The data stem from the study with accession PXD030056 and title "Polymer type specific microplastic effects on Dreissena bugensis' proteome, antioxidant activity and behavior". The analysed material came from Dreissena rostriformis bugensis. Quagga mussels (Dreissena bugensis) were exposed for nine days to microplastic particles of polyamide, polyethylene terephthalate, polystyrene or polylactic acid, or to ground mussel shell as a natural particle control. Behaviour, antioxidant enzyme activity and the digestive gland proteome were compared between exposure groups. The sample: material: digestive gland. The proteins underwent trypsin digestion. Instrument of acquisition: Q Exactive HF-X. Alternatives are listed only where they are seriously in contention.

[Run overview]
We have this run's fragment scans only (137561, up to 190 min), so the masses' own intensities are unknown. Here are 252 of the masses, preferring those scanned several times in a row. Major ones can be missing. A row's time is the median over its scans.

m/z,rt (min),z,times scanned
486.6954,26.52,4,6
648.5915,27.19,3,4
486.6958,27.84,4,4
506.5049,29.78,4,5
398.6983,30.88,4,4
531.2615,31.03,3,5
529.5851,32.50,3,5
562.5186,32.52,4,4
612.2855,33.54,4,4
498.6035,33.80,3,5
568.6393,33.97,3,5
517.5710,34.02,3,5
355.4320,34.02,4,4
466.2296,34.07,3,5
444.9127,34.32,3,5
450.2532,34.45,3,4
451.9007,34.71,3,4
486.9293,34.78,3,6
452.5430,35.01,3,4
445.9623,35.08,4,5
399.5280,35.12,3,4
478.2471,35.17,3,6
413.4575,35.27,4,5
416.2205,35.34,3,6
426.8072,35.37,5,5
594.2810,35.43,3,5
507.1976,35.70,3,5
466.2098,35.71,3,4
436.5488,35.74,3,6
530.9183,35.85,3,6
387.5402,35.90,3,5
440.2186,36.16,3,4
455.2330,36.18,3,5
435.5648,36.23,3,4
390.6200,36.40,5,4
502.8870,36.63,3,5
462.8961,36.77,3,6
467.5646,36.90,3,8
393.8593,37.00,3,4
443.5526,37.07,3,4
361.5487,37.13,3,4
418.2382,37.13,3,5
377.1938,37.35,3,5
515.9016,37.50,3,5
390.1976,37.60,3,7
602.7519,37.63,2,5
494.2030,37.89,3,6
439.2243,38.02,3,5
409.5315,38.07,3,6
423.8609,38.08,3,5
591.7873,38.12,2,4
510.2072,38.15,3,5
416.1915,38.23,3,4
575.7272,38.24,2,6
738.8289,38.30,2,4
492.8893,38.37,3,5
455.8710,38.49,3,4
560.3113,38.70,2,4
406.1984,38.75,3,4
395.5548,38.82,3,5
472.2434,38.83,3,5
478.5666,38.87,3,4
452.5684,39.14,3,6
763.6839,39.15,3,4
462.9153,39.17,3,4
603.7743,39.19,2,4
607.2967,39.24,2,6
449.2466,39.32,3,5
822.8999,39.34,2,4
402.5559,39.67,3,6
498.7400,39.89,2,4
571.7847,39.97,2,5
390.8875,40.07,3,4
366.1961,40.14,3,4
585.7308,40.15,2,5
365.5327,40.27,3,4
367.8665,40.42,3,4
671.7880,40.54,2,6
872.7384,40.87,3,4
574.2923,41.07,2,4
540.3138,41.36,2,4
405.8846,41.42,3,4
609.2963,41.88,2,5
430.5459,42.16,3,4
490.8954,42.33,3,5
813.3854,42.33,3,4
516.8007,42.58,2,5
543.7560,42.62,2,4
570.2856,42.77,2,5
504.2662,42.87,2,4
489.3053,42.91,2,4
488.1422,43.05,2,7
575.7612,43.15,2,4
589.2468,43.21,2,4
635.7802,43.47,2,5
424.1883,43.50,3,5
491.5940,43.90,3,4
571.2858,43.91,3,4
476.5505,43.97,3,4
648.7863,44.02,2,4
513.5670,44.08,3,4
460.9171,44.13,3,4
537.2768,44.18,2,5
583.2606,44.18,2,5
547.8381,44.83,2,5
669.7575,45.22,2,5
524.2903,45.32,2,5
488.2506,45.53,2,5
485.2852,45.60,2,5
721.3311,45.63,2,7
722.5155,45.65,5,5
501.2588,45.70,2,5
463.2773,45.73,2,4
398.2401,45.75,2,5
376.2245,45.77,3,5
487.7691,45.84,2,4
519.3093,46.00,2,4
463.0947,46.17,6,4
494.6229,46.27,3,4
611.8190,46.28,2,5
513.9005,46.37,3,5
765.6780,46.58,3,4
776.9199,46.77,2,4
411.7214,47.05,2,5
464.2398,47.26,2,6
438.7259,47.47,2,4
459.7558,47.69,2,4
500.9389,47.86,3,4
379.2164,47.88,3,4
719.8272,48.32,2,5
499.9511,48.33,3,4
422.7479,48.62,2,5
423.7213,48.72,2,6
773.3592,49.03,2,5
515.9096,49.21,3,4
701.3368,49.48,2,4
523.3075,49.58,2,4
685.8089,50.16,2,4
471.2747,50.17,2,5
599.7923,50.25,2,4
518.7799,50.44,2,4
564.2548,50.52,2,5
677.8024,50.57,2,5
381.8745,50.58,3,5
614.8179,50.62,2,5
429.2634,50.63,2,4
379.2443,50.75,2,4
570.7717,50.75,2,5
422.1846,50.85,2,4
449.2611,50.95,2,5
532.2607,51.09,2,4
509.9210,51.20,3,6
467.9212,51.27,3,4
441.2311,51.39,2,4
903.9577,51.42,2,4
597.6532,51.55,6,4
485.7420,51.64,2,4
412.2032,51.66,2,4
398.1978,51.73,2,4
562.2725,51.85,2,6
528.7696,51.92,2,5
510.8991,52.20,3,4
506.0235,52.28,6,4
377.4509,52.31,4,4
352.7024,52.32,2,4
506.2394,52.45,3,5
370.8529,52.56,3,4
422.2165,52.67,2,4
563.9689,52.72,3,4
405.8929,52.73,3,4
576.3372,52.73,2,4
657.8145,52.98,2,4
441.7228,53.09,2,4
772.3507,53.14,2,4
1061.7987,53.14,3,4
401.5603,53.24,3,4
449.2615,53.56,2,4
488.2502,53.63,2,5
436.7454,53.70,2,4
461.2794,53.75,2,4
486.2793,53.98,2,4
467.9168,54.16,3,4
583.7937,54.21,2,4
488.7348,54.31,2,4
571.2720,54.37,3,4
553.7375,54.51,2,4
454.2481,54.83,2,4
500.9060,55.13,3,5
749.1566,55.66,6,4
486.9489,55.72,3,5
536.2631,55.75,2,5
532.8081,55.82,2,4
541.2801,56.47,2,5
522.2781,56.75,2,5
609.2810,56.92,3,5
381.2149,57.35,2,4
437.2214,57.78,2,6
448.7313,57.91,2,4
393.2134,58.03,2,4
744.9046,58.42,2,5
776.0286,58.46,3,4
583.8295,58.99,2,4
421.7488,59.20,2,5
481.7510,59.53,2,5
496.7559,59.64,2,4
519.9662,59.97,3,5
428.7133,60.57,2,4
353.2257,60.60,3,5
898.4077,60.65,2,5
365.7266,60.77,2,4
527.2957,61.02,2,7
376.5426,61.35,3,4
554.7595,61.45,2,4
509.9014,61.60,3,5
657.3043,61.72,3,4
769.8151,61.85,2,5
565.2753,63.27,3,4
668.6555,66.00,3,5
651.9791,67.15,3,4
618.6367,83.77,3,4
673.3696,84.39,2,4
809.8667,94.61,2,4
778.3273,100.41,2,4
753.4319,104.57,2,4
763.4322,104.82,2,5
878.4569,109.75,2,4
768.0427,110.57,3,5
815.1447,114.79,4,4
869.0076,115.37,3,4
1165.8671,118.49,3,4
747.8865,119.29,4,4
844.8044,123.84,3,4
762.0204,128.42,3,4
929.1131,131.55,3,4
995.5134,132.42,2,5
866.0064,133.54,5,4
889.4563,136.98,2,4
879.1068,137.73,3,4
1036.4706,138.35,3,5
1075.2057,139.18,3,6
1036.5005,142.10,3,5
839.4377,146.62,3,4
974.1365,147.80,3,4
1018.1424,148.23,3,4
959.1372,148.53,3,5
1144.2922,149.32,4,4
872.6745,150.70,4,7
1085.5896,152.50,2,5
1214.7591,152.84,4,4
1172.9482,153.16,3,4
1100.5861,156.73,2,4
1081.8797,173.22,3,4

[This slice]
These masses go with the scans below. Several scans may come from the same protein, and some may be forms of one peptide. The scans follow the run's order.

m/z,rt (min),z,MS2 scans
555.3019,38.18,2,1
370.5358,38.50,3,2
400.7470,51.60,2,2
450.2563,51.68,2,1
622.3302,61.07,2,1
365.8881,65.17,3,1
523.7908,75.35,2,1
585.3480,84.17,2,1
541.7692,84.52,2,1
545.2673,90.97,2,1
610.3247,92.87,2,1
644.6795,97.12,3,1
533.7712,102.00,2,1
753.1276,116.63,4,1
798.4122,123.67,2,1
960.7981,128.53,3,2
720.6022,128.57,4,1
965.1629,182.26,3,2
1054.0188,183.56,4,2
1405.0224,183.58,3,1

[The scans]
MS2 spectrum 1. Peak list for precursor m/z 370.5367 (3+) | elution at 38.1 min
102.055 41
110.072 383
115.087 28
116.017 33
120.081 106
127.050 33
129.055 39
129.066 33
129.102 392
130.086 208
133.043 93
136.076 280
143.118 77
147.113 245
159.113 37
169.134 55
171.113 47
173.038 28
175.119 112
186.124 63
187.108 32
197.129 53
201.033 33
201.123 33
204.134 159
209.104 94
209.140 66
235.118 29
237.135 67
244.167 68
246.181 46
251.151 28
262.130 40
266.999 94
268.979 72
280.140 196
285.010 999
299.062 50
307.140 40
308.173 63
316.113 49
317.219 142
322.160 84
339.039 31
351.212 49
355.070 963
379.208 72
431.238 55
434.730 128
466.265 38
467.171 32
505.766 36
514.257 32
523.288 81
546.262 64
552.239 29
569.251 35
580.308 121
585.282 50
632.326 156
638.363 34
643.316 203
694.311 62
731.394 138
Candidates: {"VAAHVAEDLGK": 0.99}
Source protein: Trifunctional enzyme subunit alpha, mitochondrial (DPMN_081024, A0A9D3Y5B5, Dreissena polymorpha)
Fragment assignments: 102.055 Imm-E, 110.072 Imm-H, 129.102 y1-H2O, 130.086 y1-NH3, 143.118 a2, 147.113 y1, 159.113 y3++, 171.113 b2, 186.124 y2-H2O, 187.108 y2-NH3, 204.134 y2, 280.140 int. AAH, 308.173 int. AHV, 316.113 int. AED, 317.219 y3, 351.212 a4, 379.208 b4, 434.730 y8++, 505.766 y10++, 632.326 y6, 731.394 y7

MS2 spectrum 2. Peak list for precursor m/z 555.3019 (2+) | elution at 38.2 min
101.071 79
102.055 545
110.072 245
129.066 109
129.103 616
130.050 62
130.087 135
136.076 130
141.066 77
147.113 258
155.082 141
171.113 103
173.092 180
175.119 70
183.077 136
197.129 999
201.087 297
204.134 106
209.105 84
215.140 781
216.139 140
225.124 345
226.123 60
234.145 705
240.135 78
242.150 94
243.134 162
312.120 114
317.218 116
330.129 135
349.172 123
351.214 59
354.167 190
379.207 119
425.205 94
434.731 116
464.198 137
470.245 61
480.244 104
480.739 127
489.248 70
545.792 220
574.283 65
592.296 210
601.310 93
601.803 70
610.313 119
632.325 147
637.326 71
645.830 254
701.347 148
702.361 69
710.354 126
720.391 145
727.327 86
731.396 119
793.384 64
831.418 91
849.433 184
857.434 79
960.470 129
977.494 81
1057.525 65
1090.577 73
Same neutral mass as scan 1, in a different charge state and at about the same time. Recurring here: that scan's b2, b4, y1, y2, y3, y6, y7 and y8++.
Candidates: {"VAAHVAEDLGK": 0.99}
Source protein: Trifunctional enzyme subunit alpha, mitochondrial (DPMN_081024, A0A9D3Y5B5, Dreissena polymorpha)
Fragment assignments: 102.055 Imm-E, 110.072 Imm-H, 129.103 y1-H2O, 130.087 y1-NH3, 147.113 y1, 171.113 b2, 204.134 y2, 242.150 b3, 317.218 y3, 351.214 a4, 379.207 b4, 434.731 y8++, 470.245 y9++, 632.325 y6, 731.396 y7, 793.384 b8

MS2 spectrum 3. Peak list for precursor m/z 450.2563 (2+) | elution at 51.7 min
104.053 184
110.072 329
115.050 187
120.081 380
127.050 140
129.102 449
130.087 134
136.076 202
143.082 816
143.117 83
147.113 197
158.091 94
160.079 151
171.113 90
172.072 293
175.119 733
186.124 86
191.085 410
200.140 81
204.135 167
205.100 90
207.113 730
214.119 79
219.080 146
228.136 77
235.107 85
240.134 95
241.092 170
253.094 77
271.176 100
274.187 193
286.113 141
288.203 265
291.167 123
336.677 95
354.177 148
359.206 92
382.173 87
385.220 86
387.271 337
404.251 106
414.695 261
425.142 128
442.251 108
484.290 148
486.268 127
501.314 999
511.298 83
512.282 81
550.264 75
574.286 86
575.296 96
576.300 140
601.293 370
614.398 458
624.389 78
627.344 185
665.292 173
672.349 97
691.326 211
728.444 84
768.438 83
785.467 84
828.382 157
Candidates: {"GGGNINVLR": 0.99}
Source protein: Trifunctional enzyme subunit alpha, mitochondrial (DPMN_081024, A0A9D3Y5B5, Dreissena polymorpha)
Fragment assignments: 115.050 b2, 158.091 y1-NH3, 172.072 b3, 175.119 y1, 271.176 y2-NH3, 286.113 b4, 288.203 y2, 382.173 b5-NH3, 387.271 y3, 484.290 y4-NH3, 501.314 y4, 614.398 y5, 728.444 y6, 768.438 y7-NH3, 785.467 y7

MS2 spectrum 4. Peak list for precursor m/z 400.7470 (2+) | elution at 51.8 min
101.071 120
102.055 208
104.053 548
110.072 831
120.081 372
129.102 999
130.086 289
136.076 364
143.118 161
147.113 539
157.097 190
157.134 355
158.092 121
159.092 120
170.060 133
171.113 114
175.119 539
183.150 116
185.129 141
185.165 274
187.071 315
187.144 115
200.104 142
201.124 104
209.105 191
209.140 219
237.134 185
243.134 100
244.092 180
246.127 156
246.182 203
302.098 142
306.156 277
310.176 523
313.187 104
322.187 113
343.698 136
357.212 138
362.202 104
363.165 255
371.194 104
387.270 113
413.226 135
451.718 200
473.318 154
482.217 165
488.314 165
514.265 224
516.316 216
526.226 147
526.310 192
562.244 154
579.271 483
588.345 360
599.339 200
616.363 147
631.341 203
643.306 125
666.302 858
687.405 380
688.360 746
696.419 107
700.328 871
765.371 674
Candidates: {"LAQLEVK": 0.75, "IAQILDK": 0.15}
More than one sequence is compatible with the scan.
Source protein: Cytochrome P450 (DPMN_158840, A0A9D4EJP3, Dreissena polymorpha), if the peptide is right
Fragment assignments under the best match: 101.071 Imm-Q, 102.055 Imm-E, 129.102 y1-H2O, 130.086 y1-NH3, 147.113 y1, 157.134 a2, 185.129 b2, 246.182 y2, 313.187 b3, 357.212 y3-H2O, 599.339 y5-NH3, 616.363 y5, 687.405 y6

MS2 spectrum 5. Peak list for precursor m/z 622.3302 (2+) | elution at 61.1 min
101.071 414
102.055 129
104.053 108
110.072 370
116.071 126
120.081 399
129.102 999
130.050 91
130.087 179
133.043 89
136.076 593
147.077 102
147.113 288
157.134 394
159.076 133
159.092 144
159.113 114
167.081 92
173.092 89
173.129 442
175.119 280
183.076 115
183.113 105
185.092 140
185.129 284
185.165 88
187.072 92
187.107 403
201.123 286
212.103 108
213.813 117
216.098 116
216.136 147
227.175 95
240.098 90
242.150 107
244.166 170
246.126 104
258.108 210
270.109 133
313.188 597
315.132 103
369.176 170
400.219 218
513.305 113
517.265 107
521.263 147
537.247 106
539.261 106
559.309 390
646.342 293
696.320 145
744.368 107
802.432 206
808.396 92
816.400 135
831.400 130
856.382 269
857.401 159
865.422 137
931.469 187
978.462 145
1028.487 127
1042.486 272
Candidates: {"ALQEGVSPSKLD": 0.75, "anything else": 0.25}
Source protein: Trifunctional enzyme subunit alpha, mitochondrial (DPMN_081024, A0A9D3Y5B5, Dreissena polymorpha), if the peptide is right
Fragment assignments: 101.071 Imm-Q, 102.055 Imm-E, 157.134 a2, 185.129 b2, 313.188 b3, 315.132 int. QEG, 400.219 int. SPSK, 521.263 y10-H2O++, 559.309 y5, 646.342 y6, 802.432 y8, 931.469 y9

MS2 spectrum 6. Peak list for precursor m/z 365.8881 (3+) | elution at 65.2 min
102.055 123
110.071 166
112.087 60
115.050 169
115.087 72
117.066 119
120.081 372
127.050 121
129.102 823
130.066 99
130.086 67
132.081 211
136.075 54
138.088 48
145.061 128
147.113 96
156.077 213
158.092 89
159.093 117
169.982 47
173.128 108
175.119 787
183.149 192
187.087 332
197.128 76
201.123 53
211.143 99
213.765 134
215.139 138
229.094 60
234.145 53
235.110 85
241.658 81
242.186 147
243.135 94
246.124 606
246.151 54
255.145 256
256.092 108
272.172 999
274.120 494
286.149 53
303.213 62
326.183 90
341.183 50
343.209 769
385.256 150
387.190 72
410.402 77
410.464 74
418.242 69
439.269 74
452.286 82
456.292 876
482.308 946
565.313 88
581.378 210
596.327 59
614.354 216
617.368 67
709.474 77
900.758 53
Candidates: {"GSELKVPLPR": 0.99}
Source protein: Cytochrome P450 (DPMN_158840, A0A9D4EJP3, Dreissena polymorpha)
Fragment assignments: 102.055 Imm-E, 112.087 Imm-R-NH3, 117.066 a2, 127.050 b2-H2O, 145.061 b2, 158.092 y1-NH3, 175.119 y1, 241.658 y4++, 255.145 y2-NH3, 256.092 b3-H2O, 272.172 y2, 385.256 y3, 387.190 b4, 482.308 y4, 581.378 y5, 614.354 b6, 709.474 y6

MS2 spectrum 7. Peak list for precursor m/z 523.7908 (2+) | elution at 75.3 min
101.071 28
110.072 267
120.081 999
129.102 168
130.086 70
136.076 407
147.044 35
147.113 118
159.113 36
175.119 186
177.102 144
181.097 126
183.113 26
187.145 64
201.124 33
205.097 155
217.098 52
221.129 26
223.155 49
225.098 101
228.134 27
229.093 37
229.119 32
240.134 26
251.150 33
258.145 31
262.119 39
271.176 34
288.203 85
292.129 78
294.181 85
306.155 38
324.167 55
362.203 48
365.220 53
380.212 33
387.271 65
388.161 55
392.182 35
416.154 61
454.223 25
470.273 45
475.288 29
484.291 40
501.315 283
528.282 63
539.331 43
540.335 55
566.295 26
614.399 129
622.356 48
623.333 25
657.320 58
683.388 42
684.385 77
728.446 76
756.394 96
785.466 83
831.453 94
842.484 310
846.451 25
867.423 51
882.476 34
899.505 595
Compared with scan 3, the neutral mass is about 147.07 Da heavier. The peaks in common include that scan's y1, y2, y3, y4, y5, y6 and y7. Moved by the same mass: scan 3's b2 to 262.119 (b3 here).
Candidates: {"FGGGNINVLR": 0.99}
Source protein: Trifunctional enzyme subunit alpha, mitochondrial (DPMN_081024, A0A9D3Y5B5, Dreissena polymorpha)
Fragment assignments: 120.081 Imm-F, 175.119 y1, 177.102 a2, 205.097 b2, 228.134 int. NI, 229.093 int. GGN, 262.119 b3, 271.176 y2-NH3, 288.203 y2, 387.271 y3, 416.154 b5-NH3, 484.291 y4-NH3, 501.315 y4, 614.399 y5, 728.446 y6, 785.466 y7, 842.484 y8, 882.476 y9-NH3, 899.505 y9

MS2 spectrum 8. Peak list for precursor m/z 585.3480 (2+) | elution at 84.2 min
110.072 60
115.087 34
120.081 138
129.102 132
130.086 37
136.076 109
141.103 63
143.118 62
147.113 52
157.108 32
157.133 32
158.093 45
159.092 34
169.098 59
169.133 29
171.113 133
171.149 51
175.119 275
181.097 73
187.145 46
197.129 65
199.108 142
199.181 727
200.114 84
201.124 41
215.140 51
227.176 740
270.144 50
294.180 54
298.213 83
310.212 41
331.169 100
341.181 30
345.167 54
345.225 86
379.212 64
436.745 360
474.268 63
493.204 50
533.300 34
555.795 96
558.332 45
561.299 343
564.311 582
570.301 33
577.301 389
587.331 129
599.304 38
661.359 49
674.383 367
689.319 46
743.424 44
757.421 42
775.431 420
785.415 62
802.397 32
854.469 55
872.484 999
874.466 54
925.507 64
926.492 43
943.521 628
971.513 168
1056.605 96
Candidates: {"ILAPTLSEAVR": 0.99}
Source protein: Trifunctional enzyme subunit alpha, mitochondrial (DPMN_081024, A0A9D3Y5B5, Dreissena polymorpha)
Fragment assignments: 141.103 int. AP-CO, 143.118 int. AV-CO, 157.108 y1-H2O, 158.093 y1-NH3, 169.098 int. AP, 171.113 int. AV, 175.119 y1, 181.097 int. PT-H2O, 187.145 int. TL-CO, 197.129 int. TL-H2O, 199.108 int. PT, 199.181 a2, 201.124 int. LS, 215.140 int. TL, 227.176 b2, 270.144 int. APT, 298.213 b3, 345.225 y3, 379.212 y7-H2O++, 436.745 y8++, 474.268 y4, 561.299 y5, 599.304 int. PTLSEA, 674.383 y6, 757.421 y7-H2O, 775.431 y7, 854.469 y8-H2O, 872.484 y8, 925.507 y9-H2O, 926.492 y9-NH3, 943.521 y9, 1056.605 y10

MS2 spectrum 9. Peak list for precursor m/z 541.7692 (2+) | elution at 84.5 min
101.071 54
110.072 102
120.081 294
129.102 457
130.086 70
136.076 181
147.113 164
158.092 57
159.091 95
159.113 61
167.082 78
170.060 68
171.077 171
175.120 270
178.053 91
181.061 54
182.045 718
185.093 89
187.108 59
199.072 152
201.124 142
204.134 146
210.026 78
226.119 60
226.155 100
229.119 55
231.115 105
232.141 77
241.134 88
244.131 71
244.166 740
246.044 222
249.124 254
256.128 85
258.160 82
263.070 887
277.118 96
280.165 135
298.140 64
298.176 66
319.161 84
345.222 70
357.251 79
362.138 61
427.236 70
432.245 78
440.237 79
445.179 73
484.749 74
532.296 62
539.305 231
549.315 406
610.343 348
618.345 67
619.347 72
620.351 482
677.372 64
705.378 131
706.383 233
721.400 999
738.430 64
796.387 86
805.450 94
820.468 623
Candidates: {"DM[Oxidation]VTAGFLGR": 0.99}
Source protein: Trifunctional enzyme subunit alpha, mitochondrial (DPMN_081024, A0A9D3Y5B5, Dreissena polymorpha)
Fragment assignments: 120.081 Imm-F, 158.092 y1-NH3, 175.120 y1, 199.072 b2-CH4SO, 232.141 y2, 263.070 b2, 298.140 b3-CH4SO, 345.222 y3, 362.138 b3, 445.179 b4-H2O, 549.315 y5, 620.351 y6, 721.400 y7, 820.468 y8
Likely interfering peptide: EFVSSVLDGK, 2+, precursor 540.78. Ions: 147.113 y1, 204.134 y2, 277.118 b2, 319.161 y3, 432.245 y4, 618.345 y6, 705.378 y7

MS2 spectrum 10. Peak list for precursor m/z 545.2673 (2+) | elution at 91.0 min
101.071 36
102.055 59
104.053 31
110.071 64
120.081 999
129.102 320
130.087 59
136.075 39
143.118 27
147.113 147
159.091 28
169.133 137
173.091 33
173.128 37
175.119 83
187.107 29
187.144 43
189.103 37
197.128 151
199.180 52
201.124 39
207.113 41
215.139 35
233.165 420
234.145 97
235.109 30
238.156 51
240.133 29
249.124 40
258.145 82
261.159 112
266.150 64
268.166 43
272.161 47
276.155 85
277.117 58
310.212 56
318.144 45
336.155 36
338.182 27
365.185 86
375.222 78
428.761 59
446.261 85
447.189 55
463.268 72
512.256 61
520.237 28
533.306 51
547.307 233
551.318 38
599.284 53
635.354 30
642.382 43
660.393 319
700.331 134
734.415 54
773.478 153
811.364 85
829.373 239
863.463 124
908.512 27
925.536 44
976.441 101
Candidates: {"LFETSFMSK": 0.99}
Source protein: Cytochrome P450 (DPMN_158840, A0A9D4EJP3, Dreissena polymorpha)
Fragment assignments: 102.055 Imm-E, 104.053 Imm-M, 120.081 Imm-F, 129.102 y1-H2O, 130.087 y1-NH3, 147.113 y1, 207.113 int. SF-CO, 233.165 a2, 234.145 y2, 235.109 int. SF, 249.124 int. FE-CO, 261.159 b2, 277.117 int. FE, 318.144 int. TSF-H2O, 336.155 int. TSF, 365.185 y3, 512.256 y4, 599.284 y5, 700.331 y6, 811.364 y7-H2O, 829.373 y7, 976.441 y8

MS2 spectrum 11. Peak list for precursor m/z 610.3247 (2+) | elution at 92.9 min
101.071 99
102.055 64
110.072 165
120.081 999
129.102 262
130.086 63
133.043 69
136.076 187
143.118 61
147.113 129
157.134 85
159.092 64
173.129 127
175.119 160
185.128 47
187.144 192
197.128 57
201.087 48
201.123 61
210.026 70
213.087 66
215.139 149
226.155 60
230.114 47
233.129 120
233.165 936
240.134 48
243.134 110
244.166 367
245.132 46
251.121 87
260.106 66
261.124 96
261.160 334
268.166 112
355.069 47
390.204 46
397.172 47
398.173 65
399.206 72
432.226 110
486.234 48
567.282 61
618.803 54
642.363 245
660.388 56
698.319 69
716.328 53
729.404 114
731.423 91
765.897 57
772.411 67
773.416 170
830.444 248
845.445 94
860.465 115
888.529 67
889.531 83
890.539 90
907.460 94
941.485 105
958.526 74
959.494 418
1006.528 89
Candidates: {"FLETSPLGMPK": 0.99}
Source protein: Cytochrome P450 (DPMN_158840, A0A9D4EJP3, Dreissena polymorpha)
Fragment assignments: 102.055 Imm-E, 120.081 Imm-F, 129.102 y1-H2O, 130.086 y1-NH3, 147.113 y1, 215.139 int. LE-CO, 226.155 y2-H2O, 233.165 a2, 243.134 int. LE, 244.166 y2, 261.160 b2, 268.166 int. PLG, 390.204 b3, 399.206 int. PLGM, 432.226 y4, 642.363 y6, 729.404 y7, 830.444 y8, 845.445 b8, 941.485 y9-H2O, 959.494 y9

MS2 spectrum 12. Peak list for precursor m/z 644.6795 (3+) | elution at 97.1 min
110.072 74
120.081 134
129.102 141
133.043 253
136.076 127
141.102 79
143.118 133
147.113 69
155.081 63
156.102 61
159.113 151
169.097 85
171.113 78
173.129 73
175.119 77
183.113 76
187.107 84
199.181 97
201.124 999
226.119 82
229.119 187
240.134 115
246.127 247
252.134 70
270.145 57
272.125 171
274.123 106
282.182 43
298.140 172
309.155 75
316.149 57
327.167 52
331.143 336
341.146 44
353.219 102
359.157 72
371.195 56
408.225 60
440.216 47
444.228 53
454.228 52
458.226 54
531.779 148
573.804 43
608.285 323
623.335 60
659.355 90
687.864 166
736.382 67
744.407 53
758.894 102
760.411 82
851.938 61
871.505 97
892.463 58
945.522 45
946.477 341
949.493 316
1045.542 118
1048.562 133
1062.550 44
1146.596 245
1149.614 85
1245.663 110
Candidates: unknown

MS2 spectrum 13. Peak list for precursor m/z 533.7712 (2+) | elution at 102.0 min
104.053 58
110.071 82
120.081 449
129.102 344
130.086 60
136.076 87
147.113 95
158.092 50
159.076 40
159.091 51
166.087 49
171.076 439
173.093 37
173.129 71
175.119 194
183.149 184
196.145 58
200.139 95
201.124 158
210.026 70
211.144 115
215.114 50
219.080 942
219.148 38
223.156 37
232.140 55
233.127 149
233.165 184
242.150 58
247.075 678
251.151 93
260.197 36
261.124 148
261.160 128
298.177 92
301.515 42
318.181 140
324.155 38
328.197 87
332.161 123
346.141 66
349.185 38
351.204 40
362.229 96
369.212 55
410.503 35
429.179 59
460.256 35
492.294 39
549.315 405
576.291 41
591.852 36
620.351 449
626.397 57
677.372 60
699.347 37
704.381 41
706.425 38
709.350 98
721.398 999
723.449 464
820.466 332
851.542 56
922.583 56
Relative to scan 9, the neutral mass is about 16.00 Da lighter. The peaks in common include that scan's y1, y2, y5, y6, y7 and y8. Moved by the same mass: scan 9's b2 to 247.075, b3 to 346.141.
Candidates: {"DMVTAGFLGR": 0.99}
Source protein: Trifunctional enzyme subunit alpha, mitochondrial (DPMN_081024, A0A9D3Y5B5, Dreissena polymorpha)
Fragment assignments: 104.053 Imm-M, 120.081 Imm-F, 158.092 y1-NH3, 173.093 int. TA, 173.129 int. VT-CO, 175.119 y1, 201.124 int. VT, 215.114 y2-NH3, 219.080 a2, 232.140 y2, 233.165 int. FL-CO, 247.075 b2, 261.160 int. FL, 318.181 int. GFL, 328.197 y3-NH3, 332.161 int. MVT, 346.141 b3, 429.179 b4-H2O, 492.294 y4, 549.315 y5, 620.351 y6, 721.398 y7, 820.466 y8

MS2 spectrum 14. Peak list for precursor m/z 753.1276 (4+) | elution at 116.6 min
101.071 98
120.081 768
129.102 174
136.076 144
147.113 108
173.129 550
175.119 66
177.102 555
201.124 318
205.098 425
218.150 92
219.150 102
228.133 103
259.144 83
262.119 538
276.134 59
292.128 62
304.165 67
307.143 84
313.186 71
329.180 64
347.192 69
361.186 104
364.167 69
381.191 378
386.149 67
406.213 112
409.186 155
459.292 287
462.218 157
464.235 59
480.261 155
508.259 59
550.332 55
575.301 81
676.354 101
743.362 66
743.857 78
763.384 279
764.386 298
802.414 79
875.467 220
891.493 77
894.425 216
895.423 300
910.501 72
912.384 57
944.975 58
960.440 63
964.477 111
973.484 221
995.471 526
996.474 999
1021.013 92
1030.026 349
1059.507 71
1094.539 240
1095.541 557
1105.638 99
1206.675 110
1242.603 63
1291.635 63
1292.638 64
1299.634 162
Candidates: {"YQDWYGVAFKPC[Carbamidomethyl]QLLLDHAKDPSKK isolated at M+2": 0.60, "anything else": 0.40}
Source protein: Trifunctional enzyme subunit alpha, mitochondrial (DPMN_081024, A0A9D3Y5B5, Dreissena polymorpha), if the peptide is right
Fragment assignments: 101.071 Imm-Q, 120.081 Imm-F, 129.102 y1-H2O, 136.076 Imm-Y, 147.113 y1, 292.128 b2, 459.292 y4, 875.467 y15++, 910.501 y8, 912.384 b7

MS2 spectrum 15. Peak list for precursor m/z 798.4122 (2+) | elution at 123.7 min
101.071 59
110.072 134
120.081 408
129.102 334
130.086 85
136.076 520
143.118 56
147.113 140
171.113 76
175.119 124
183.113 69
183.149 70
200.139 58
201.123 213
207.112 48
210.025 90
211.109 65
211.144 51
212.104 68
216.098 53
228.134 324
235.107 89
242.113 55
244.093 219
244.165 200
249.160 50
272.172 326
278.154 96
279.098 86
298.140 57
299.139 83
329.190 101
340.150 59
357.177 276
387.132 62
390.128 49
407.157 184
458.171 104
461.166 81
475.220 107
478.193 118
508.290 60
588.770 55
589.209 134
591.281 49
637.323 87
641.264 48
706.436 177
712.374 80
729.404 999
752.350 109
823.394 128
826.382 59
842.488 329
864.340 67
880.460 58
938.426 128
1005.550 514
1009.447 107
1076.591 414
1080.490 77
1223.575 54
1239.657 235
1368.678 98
Candidates: {"INEYAYLPFGVGPR": 0.99}
Source protein: Cytochrome P450 (DPMN_158840, A0A9D4EJP3, Dreissena polymorpha)
Fragment assignments: 120.081 Imm-F, 136.076 Imm-Y, 175.119 y1, 183.149 int. LP-CO, 200.139 a2, 207.112 int. YA-CO, 211.109 b2-NH3, 211.144 int. LP, 216.098 int. NE-CO, 228.134 b2, 235.107 int. YA, 244.093 int. NE, 272.172 y2, 329.190 y3, 340.150 b3-NH3, 357.177 b3, 407.157 int. NEY, 478.193 int. NEYA, 591.281 b5, 712.374 y7-NH3, 729.404 y7, 842.488 y8, 1005.550 y9, 1076.591 y10, 1239.657 y11

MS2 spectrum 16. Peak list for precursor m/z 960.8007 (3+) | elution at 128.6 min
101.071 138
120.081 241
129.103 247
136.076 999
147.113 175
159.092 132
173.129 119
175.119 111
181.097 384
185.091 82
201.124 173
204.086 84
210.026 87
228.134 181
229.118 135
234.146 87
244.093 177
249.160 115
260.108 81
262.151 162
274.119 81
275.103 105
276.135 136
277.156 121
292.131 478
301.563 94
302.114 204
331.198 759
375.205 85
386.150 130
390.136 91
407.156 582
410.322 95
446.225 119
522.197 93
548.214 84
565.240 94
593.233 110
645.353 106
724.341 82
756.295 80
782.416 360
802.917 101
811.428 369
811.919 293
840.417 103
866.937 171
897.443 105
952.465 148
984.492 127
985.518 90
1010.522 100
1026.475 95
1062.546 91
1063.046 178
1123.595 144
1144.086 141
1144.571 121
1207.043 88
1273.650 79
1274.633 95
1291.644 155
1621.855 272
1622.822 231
Candidates: {"YQDWYGVAFKPC[Carbamidomethyl]Q[Deamidated]LLLDHAKDPSK": 0.90}
Source protein: Trifunctional enzyme subunit alpha, mitochondrial (DPMN_081024, A0A9D3Y5B5, Dreissena polymorpha)
Fragment assignments: 101.071 Imm-Q, 120.081 Imm-F, 129.103 y1-H2O, 136.076 Imm-Y, 147.113 y1, 159.092 Imm-W, 185.091 int. PS, 201.124 int. LD-CO, 228.134 int. GVA, 229.118 int. LD, 234.146 y2, 244.093 int. QD, 274.119 b2-H2O, 275.103 b2-NH3, 292.131 b2, 302.114 int. DW, 331.198 y3, 375.205 int. GVAF, 390.136 b3-NH3, 407.156 b3, 446.225 y4, 522.197 int. DWYG, 565.240 a4, 593.233 b4, 645.353 y6, 756.295 b5, 782.416 y7, 802.917 y14-H2O++, 811.919 y14++, 897.443 y8, 1010.522 y9, 1063.046 y19++, 1123.595 y10, 1144.571 y20++, 1622.822 y14

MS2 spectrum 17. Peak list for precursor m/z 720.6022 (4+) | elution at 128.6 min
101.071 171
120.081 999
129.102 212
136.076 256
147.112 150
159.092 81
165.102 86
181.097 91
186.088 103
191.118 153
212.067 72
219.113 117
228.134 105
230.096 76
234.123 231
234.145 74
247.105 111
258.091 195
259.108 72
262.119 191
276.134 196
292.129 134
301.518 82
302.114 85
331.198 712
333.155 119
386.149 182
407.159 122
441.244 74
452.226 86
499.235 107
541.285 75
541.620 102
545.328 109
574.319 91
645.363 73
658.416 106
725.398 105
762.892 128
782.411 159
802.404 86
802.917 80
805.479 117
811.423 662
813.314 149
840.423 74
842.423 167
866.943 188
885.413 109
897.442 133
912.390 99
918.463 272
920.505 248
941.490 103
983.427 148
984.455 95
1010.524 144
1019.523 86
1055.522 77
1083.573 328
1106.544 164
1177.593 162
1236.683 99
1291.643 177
Compared with scan 16, the neutral mass is about 1.00 Da lighter. The peaks in common include that scan's b3, y1, y2, y3, y6, y7, y8 and y9. Shifted by that mass, divided by the ion's charge: scan 16's y14++ to 811.423.
Candidates: {"YQDWYGVAFKPC[Carbamidomethyl]QLLLDHAKDPSK": 0.90}
Source protein: Trifunctional enzyme subunit alpha, mitochondrial (DPMN_081024, A0A9D3Y5B5, Dreissena polymorpha)
Fragment assignments: 101.071 Imm-Q, 120.081 Imm-F, 129.102 y1-H2O, 136.076 Imm-Y, 147.112 y1, 159.092 Imm-W, 191.118 int. AF-CO, 219.113 int. AF, 228.134 int. GVA, 230.096 int. PC[Carbamidomethyl]-CO, 234.145 y2, 258.091 int. PC[Carbamidomethyl], 292.129 b2, 302.114 int. DW, 331.198 y3, 386.149 int. PC[Carbamidomethyl]Q, 407.159 b3, 452.226 int. DHAK, 499.235 int. PC[Carbamidomethyl]QL, 541.285 y14+++, 541.620 y14+++ isotope, 574.319 y5, 645.363 y6, 725.398 int. PC[Carbamidomethyl]QLLL, 762.892 y13++, 782.411 y7, 802.404 y14-H2O++, 802.917 y14-NH3++, 811.423 y14++, 813.314 b6, 866.943 y15-NH3++, 897.442 y8, 912.390 b7, 983.427 b8, 1010.524 y9, 1236.683 y11

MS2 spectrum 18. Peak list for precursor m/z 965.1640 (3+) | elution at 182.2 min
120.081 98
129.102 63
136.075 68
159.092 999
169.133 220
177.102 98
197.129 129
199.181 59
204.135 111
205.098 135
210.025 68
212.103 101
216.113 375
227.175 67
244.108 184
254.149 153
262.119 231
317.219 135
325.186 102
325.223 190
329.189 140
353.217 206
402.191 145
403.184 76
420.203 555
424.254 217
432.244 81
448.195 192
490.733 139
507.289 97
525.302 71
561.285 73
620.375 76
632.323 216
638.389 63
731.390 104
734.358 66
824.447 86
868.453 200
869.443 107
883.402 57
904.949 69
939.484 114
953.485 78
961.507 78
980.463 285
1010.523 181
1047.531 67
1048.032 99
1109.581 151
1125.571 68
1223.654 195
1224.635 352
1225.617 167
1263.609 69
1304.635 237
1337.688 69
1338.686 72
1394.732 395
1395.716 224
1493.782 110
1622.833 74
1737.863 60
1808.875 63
Compared with scan 2, this peptide measures about 1783.88 Da heavier. Shared peaks include scan 2's y2, y3, y6 and y7.
Candidates: {"GFGWPVGVATLADEVGIDVAAHVAEDLGK": 0.99}
Source protein: Trifunctional enzyme subunit alpha, mitochondrial (DPMN_081024, A0A9D3Y5B5, Dreissena polymorpha)
Fragment assignments: 120.081 Imm-F, 129.102 y1-H2O, 159.092 Imm-W, 169.133 int. PV-CO, 177.102 a2, 197.129 int. PV, 204.135 y2, 205.098 b2, 244.108 b3-H2O, 254.149 int. PVG, 262.119 b3, 317.219 y3, 353.217 int. PVGV, 420.203 a4, 424.254 int. PVGVA, 432.244 y4, 448.195 b4, 525.302 int. PVGVAT, 561.285 y5, 632.323 y6, 731.390 y7, 868.453 y8, 869.443 y17++, 904.949 y18++, 939.484 y9, 961.507 y19++, 1010.523 y10, 1047.531 y21++, 1048.032 y21++ isotope, 1109.581 y11, 1125.571 y23++, 1223.654 y25++, 1224.635 y12, 1337.688 y13, 1338.686 y13 isotope, 1394.732 y14, 1493.782 y15, 1622.833 y16, 1737.863 y17, 1808.875 y18

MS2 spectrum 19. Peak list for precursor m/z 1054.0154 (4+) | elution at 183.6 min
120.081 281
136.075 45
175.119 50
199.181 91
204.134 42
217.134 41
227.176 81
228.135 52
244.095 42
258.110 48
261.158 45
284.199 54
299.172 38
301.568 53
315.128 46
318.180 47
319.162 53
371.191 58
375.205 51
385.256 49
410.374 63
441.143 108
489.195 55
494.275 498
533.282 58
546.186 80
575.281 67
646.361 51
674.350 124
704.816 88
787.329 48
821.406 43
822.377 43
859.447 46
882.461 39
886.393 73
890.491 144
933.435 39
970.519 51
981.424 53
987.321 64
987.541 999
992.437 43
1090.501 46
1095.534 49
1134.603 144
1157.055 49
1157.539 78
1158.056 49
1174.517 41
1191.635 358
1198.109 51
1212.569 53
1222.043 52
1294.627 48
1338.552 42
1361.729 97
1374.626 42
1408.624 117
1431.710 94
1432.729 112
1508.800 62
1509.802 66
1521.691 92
Candidates: {"FINEAVM[Oxidation]C[Carbamidomethyl]LQEGILANPM[Oxidation]EGDIGAVFGLGFPPFLGGPFR": 0.90}
Source protein: Trifunctional enzyme subunit alpha, mitochondrial (DPMN_081024, A0A9D3Y5B5, Dreissena polymorpha)
Fragment assignments: 120.081 Imm-F, 175.119 y1, 199.181 int. IL-CO, 227.176 int. IL, 228.135 int. IN, 244.095 int. NE, 258.110 int. QE, 261.158 b2, 284.199 int. GIL, 299.172 int. LAN, 315.128 int. NEA, 318.180 int. AVF, 371.191 int. LQE, 375.205 b3, 494.275 y9++, 533.282 y5, 546.186 int. PM[Oxidation]EGD, 575.281 b5, 646.361 y6, 674.350 b6, 890.491 y8, 970.519 y9-NH3, 981.424 b8, 987.541 y9, 1134.603 y10, 1191.635 y11, 1361.729 y13, 1408.624 b12, 1431.710 y28++, 1508.800 y14, 1509.802 y14 isotope, 1521.691 b13

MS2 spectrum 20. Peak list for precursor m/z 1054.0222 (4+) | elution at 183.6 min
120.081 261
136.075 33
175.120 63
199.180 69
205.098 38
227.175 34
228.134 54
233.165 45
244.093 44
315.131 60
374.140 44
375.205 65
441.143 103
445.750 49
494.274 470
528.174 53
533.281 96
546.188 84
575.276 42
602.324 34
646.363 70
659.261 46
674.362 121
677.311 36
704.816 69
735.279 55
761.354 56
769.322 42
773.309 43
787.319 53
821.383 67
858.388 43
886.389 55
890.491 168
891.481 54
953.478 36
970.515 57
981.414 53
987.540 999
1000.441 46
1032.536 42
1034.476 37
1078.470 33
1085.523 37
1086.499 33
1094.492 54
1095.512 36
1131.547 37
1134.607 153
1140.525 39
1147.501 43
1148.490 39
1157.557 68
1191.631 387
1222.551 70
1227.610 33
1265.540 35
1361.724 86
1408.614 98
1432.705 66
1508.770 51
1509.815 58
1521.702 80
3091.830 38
Same precursor as scan 19 and at about the same time. The peaks in common include that scan's y5, y6, y8, y9, y9++, y10, y11 and y13.
Candidates: {"FINEAVM[Oxidation]C[Carbamidomethyl]LQEGILANPM[Oxidation]EGDIGAVFGLGFPPFLGGPFR": 0.90}
Source protein: Trifunctional enzyme subunit alpha, mitochondrial (DPMN_081024, A0A9D3Y5B5, Dreissena polymorpha)
Fragment assignments: 120.081 Imm-F, 175.120 y1, 199.180 int. IL-CO, 205.098 int. FG, 227.175 int. IL, 228.134 int. IN, 233.165 a2, 244.093 int. NE, 315.131 int. NEA, 374.140 int. PM[Oxidation]E, 375.205 b3, 445.750 y8++, 494.274 y9++, 533.281 y5, 546.188 int. PM[Oxidation]EGD, 575.276 b5, 646.363 y6, 674.362 b6, 821.383 b7, 890.491 y8, 970.515 y9-NH3, 981.414 b8, 987.540 y9, 1094.492 b9, 1134.607 y10, 1191.631 y11, 1222.551 b10, 1361.724 y13, 1408.614 b12, 1521.702 b13

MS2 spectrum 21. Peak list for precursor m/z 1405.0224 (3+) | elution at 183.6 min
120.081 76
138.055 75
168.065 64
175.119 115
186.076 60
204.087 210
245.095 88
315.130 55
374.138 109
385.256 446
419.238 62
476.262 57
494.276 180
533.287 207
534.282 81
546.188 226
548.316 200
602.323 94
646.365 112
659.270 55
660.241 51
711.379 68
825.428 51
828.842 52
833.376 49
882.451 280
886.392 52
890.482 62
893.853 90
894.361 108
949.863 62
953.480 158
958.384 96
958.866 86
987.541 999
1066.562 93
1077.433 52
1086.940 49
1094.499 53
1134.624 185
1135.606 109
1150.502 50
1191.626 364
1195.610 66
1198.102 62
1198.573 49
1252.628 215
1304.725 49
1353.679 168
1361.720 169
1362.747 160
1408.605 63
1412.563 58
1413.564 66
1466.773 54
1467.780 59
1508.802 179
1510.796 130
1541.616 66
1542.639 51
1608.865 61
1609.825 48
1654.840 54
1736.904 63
The same neutral mass as scan 19, in a different charge state and at about the same time. Shared peaks include that scan's y6, y8, y9, y9++, y10, y11, y13 and y14.
Candidates: {"FINEAVM[Oxidation]C[Carbamidomethyl]LQEGILANPM[Oxidation]EGDIGAVFGLGFPPFLGGPFR": 0.90}
Source protein: Trifunctional enzyme subunit alpha, mitochondrial (DPMN_081024, A0A9D3Y5B5, Dreissena polymorpha)
Fragment assignments: 120.081 Imm-F, 175.119 y1, 315.130 int. NEA, 374.138 int. PM[Oxidation]E, 419.238 y3, 476.262 y4, 494.276 y9++, 533.287 y5, 546.188 int. PM[Oxidation]EGD, 646.365 y6, 659.270 int. PM[Oxidation]EGDI, 890.482 y8, 987.541 y9, 1066.562 y21-H2O++, 1094.499 b9, 1134.624 y10, 1191.626 y11, 1304.725 y12, 1361.720 y13, 1408.605 b12, 1508.802 y14

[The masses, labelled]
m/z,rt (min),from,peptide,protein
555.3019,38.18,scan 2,VAAHVAEDLGK,"Trifunctional enzyme subunit alpha, mitochondrial (A0A9D3Y5B5)"
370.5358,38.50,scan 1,VAAHVAEDLGK,"Trifunctional enzyme subunit alpha, mitochondrial (A0A9D3Y5B5)"
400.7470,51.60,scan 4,LAQLEVK (uncertain),"Cytochrome P450 (A0A9D4EJP3), if the peptide is right"
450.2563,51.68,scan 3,GGGNINVLR,"Trifunctional enzyme subunit alpha, mitochondrial (A0A9D3Y5B5)"
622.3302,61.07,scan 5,ALQEGVSPSKLD (uncertain),"Trifunctional enzyme subunit alpha, mitochondrial (A0A9D3Y5B5), if the peptide is right"
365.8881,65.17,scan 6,GSELKVPLPR,Cytochrome P450 (A0A9D4EJP3)
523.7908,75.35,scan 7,FGGGNINVLR,"Trifunctional enzyme subunit alpha, mitochondrial (A0A9D3Y5B5)"
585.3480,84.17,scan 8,ILAPTLSEAVR,"Trifunctional enzyme subunit alpha, mitochondrial (A0A9D3Y5B5)"
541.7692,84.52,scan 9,DM[Oxidation]VTAGFLGR,"Trifunctional enzyme subunit alpha, mitochondrial (A0A9D3Y5B5)"
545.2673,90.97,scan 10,LFETSFMSK,Cytochrome P450 (A0A9D4EJP3)
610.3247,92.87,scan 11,FLETSPLGMPK,Cytochrome P450 (A0A9D4EJP3)
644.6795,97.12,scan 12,unknown,-
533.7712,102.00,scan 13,DMVTAGFLGR,"Trifunctional enzyme subunit alpha, mitochondrial (A0A9D3Y5B5)"
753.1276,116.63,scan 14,YQDWYGVAFKPC[Carbamidomethyl]QLLLDHAKDPSKK isolated at M+2 (uncertain),"Trifunctional enzyme subunit alpha, mitochondrial (A0A9D3Y5B5), if the peptide is right"
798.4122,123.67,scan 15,INEYAYLPFGVGPR,Cytochrome P450 (A0A9D4EJP3)
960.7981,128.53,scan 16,YQDWYGVAFKPC[Carbamidomethyl]Q[Deamidated]LLLDHAKDPSK,"Trifunctional enzyme subunit alpha, mitochondrial (A0A9D3Y5B5)"
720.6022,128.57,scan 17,YQDWYGVAFKPC[Carbamidomethyl]QLLLDHAKDPSK,"Trifunctional enzyme subunit alpha, mitochondrial (A0A9D3Y5B5)"
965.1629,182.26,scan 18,GFGWPVGVATLADEVGIDVAAHVAEDLGK,"Trifunctional enzyme subunit alpha, mitochondrial (A0A9D3Y5B5)"
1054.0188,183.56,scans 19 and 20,FINEAVM[Oxidation]C[Carbamidomethyl]LQEGILANPM[Oxidation]EGDIGAVFGLGFPPFLGGPFR,"Trifunctional enzyme subunit alpha, mitochondrial (A0A9D3Y5B5)"
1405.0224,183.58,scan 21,FINEAVM[Oxidation]C[Carbamidomethyl]LQEGILANPM[Oxidation]EGDIGAVFGLGFPPFLGGPFR,"Trifunctional enzyme subunit alpha, mitochondrial (A0A9D3Y5B5)"

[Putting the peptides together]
- Scans 1, 2, 3, 7, 8, 9, 13, 16, 17, 18, 19, 20 and 21: 8 peptides of Trifunctional enzyme subunit alpha, mitochondrial (DPMN_081024, A0A9D3Y5B5, Dreissena polymorpha). These scans cover residues 554-564, 581-609, 615-634, 684-722 and 739-762 of its 767 residues. Scans 5 and 14 may belong here too.
- Scans 6, 10, 11 and 15: 4 peptides of Cytochrome P450 (DPMN_158840, A0A9D4EJP3, Dreissena polymorpha). These scans cover residues 215-225, 242-250, 437-450 and 478-487 of its 510 residues. Scan 4 may belong here too.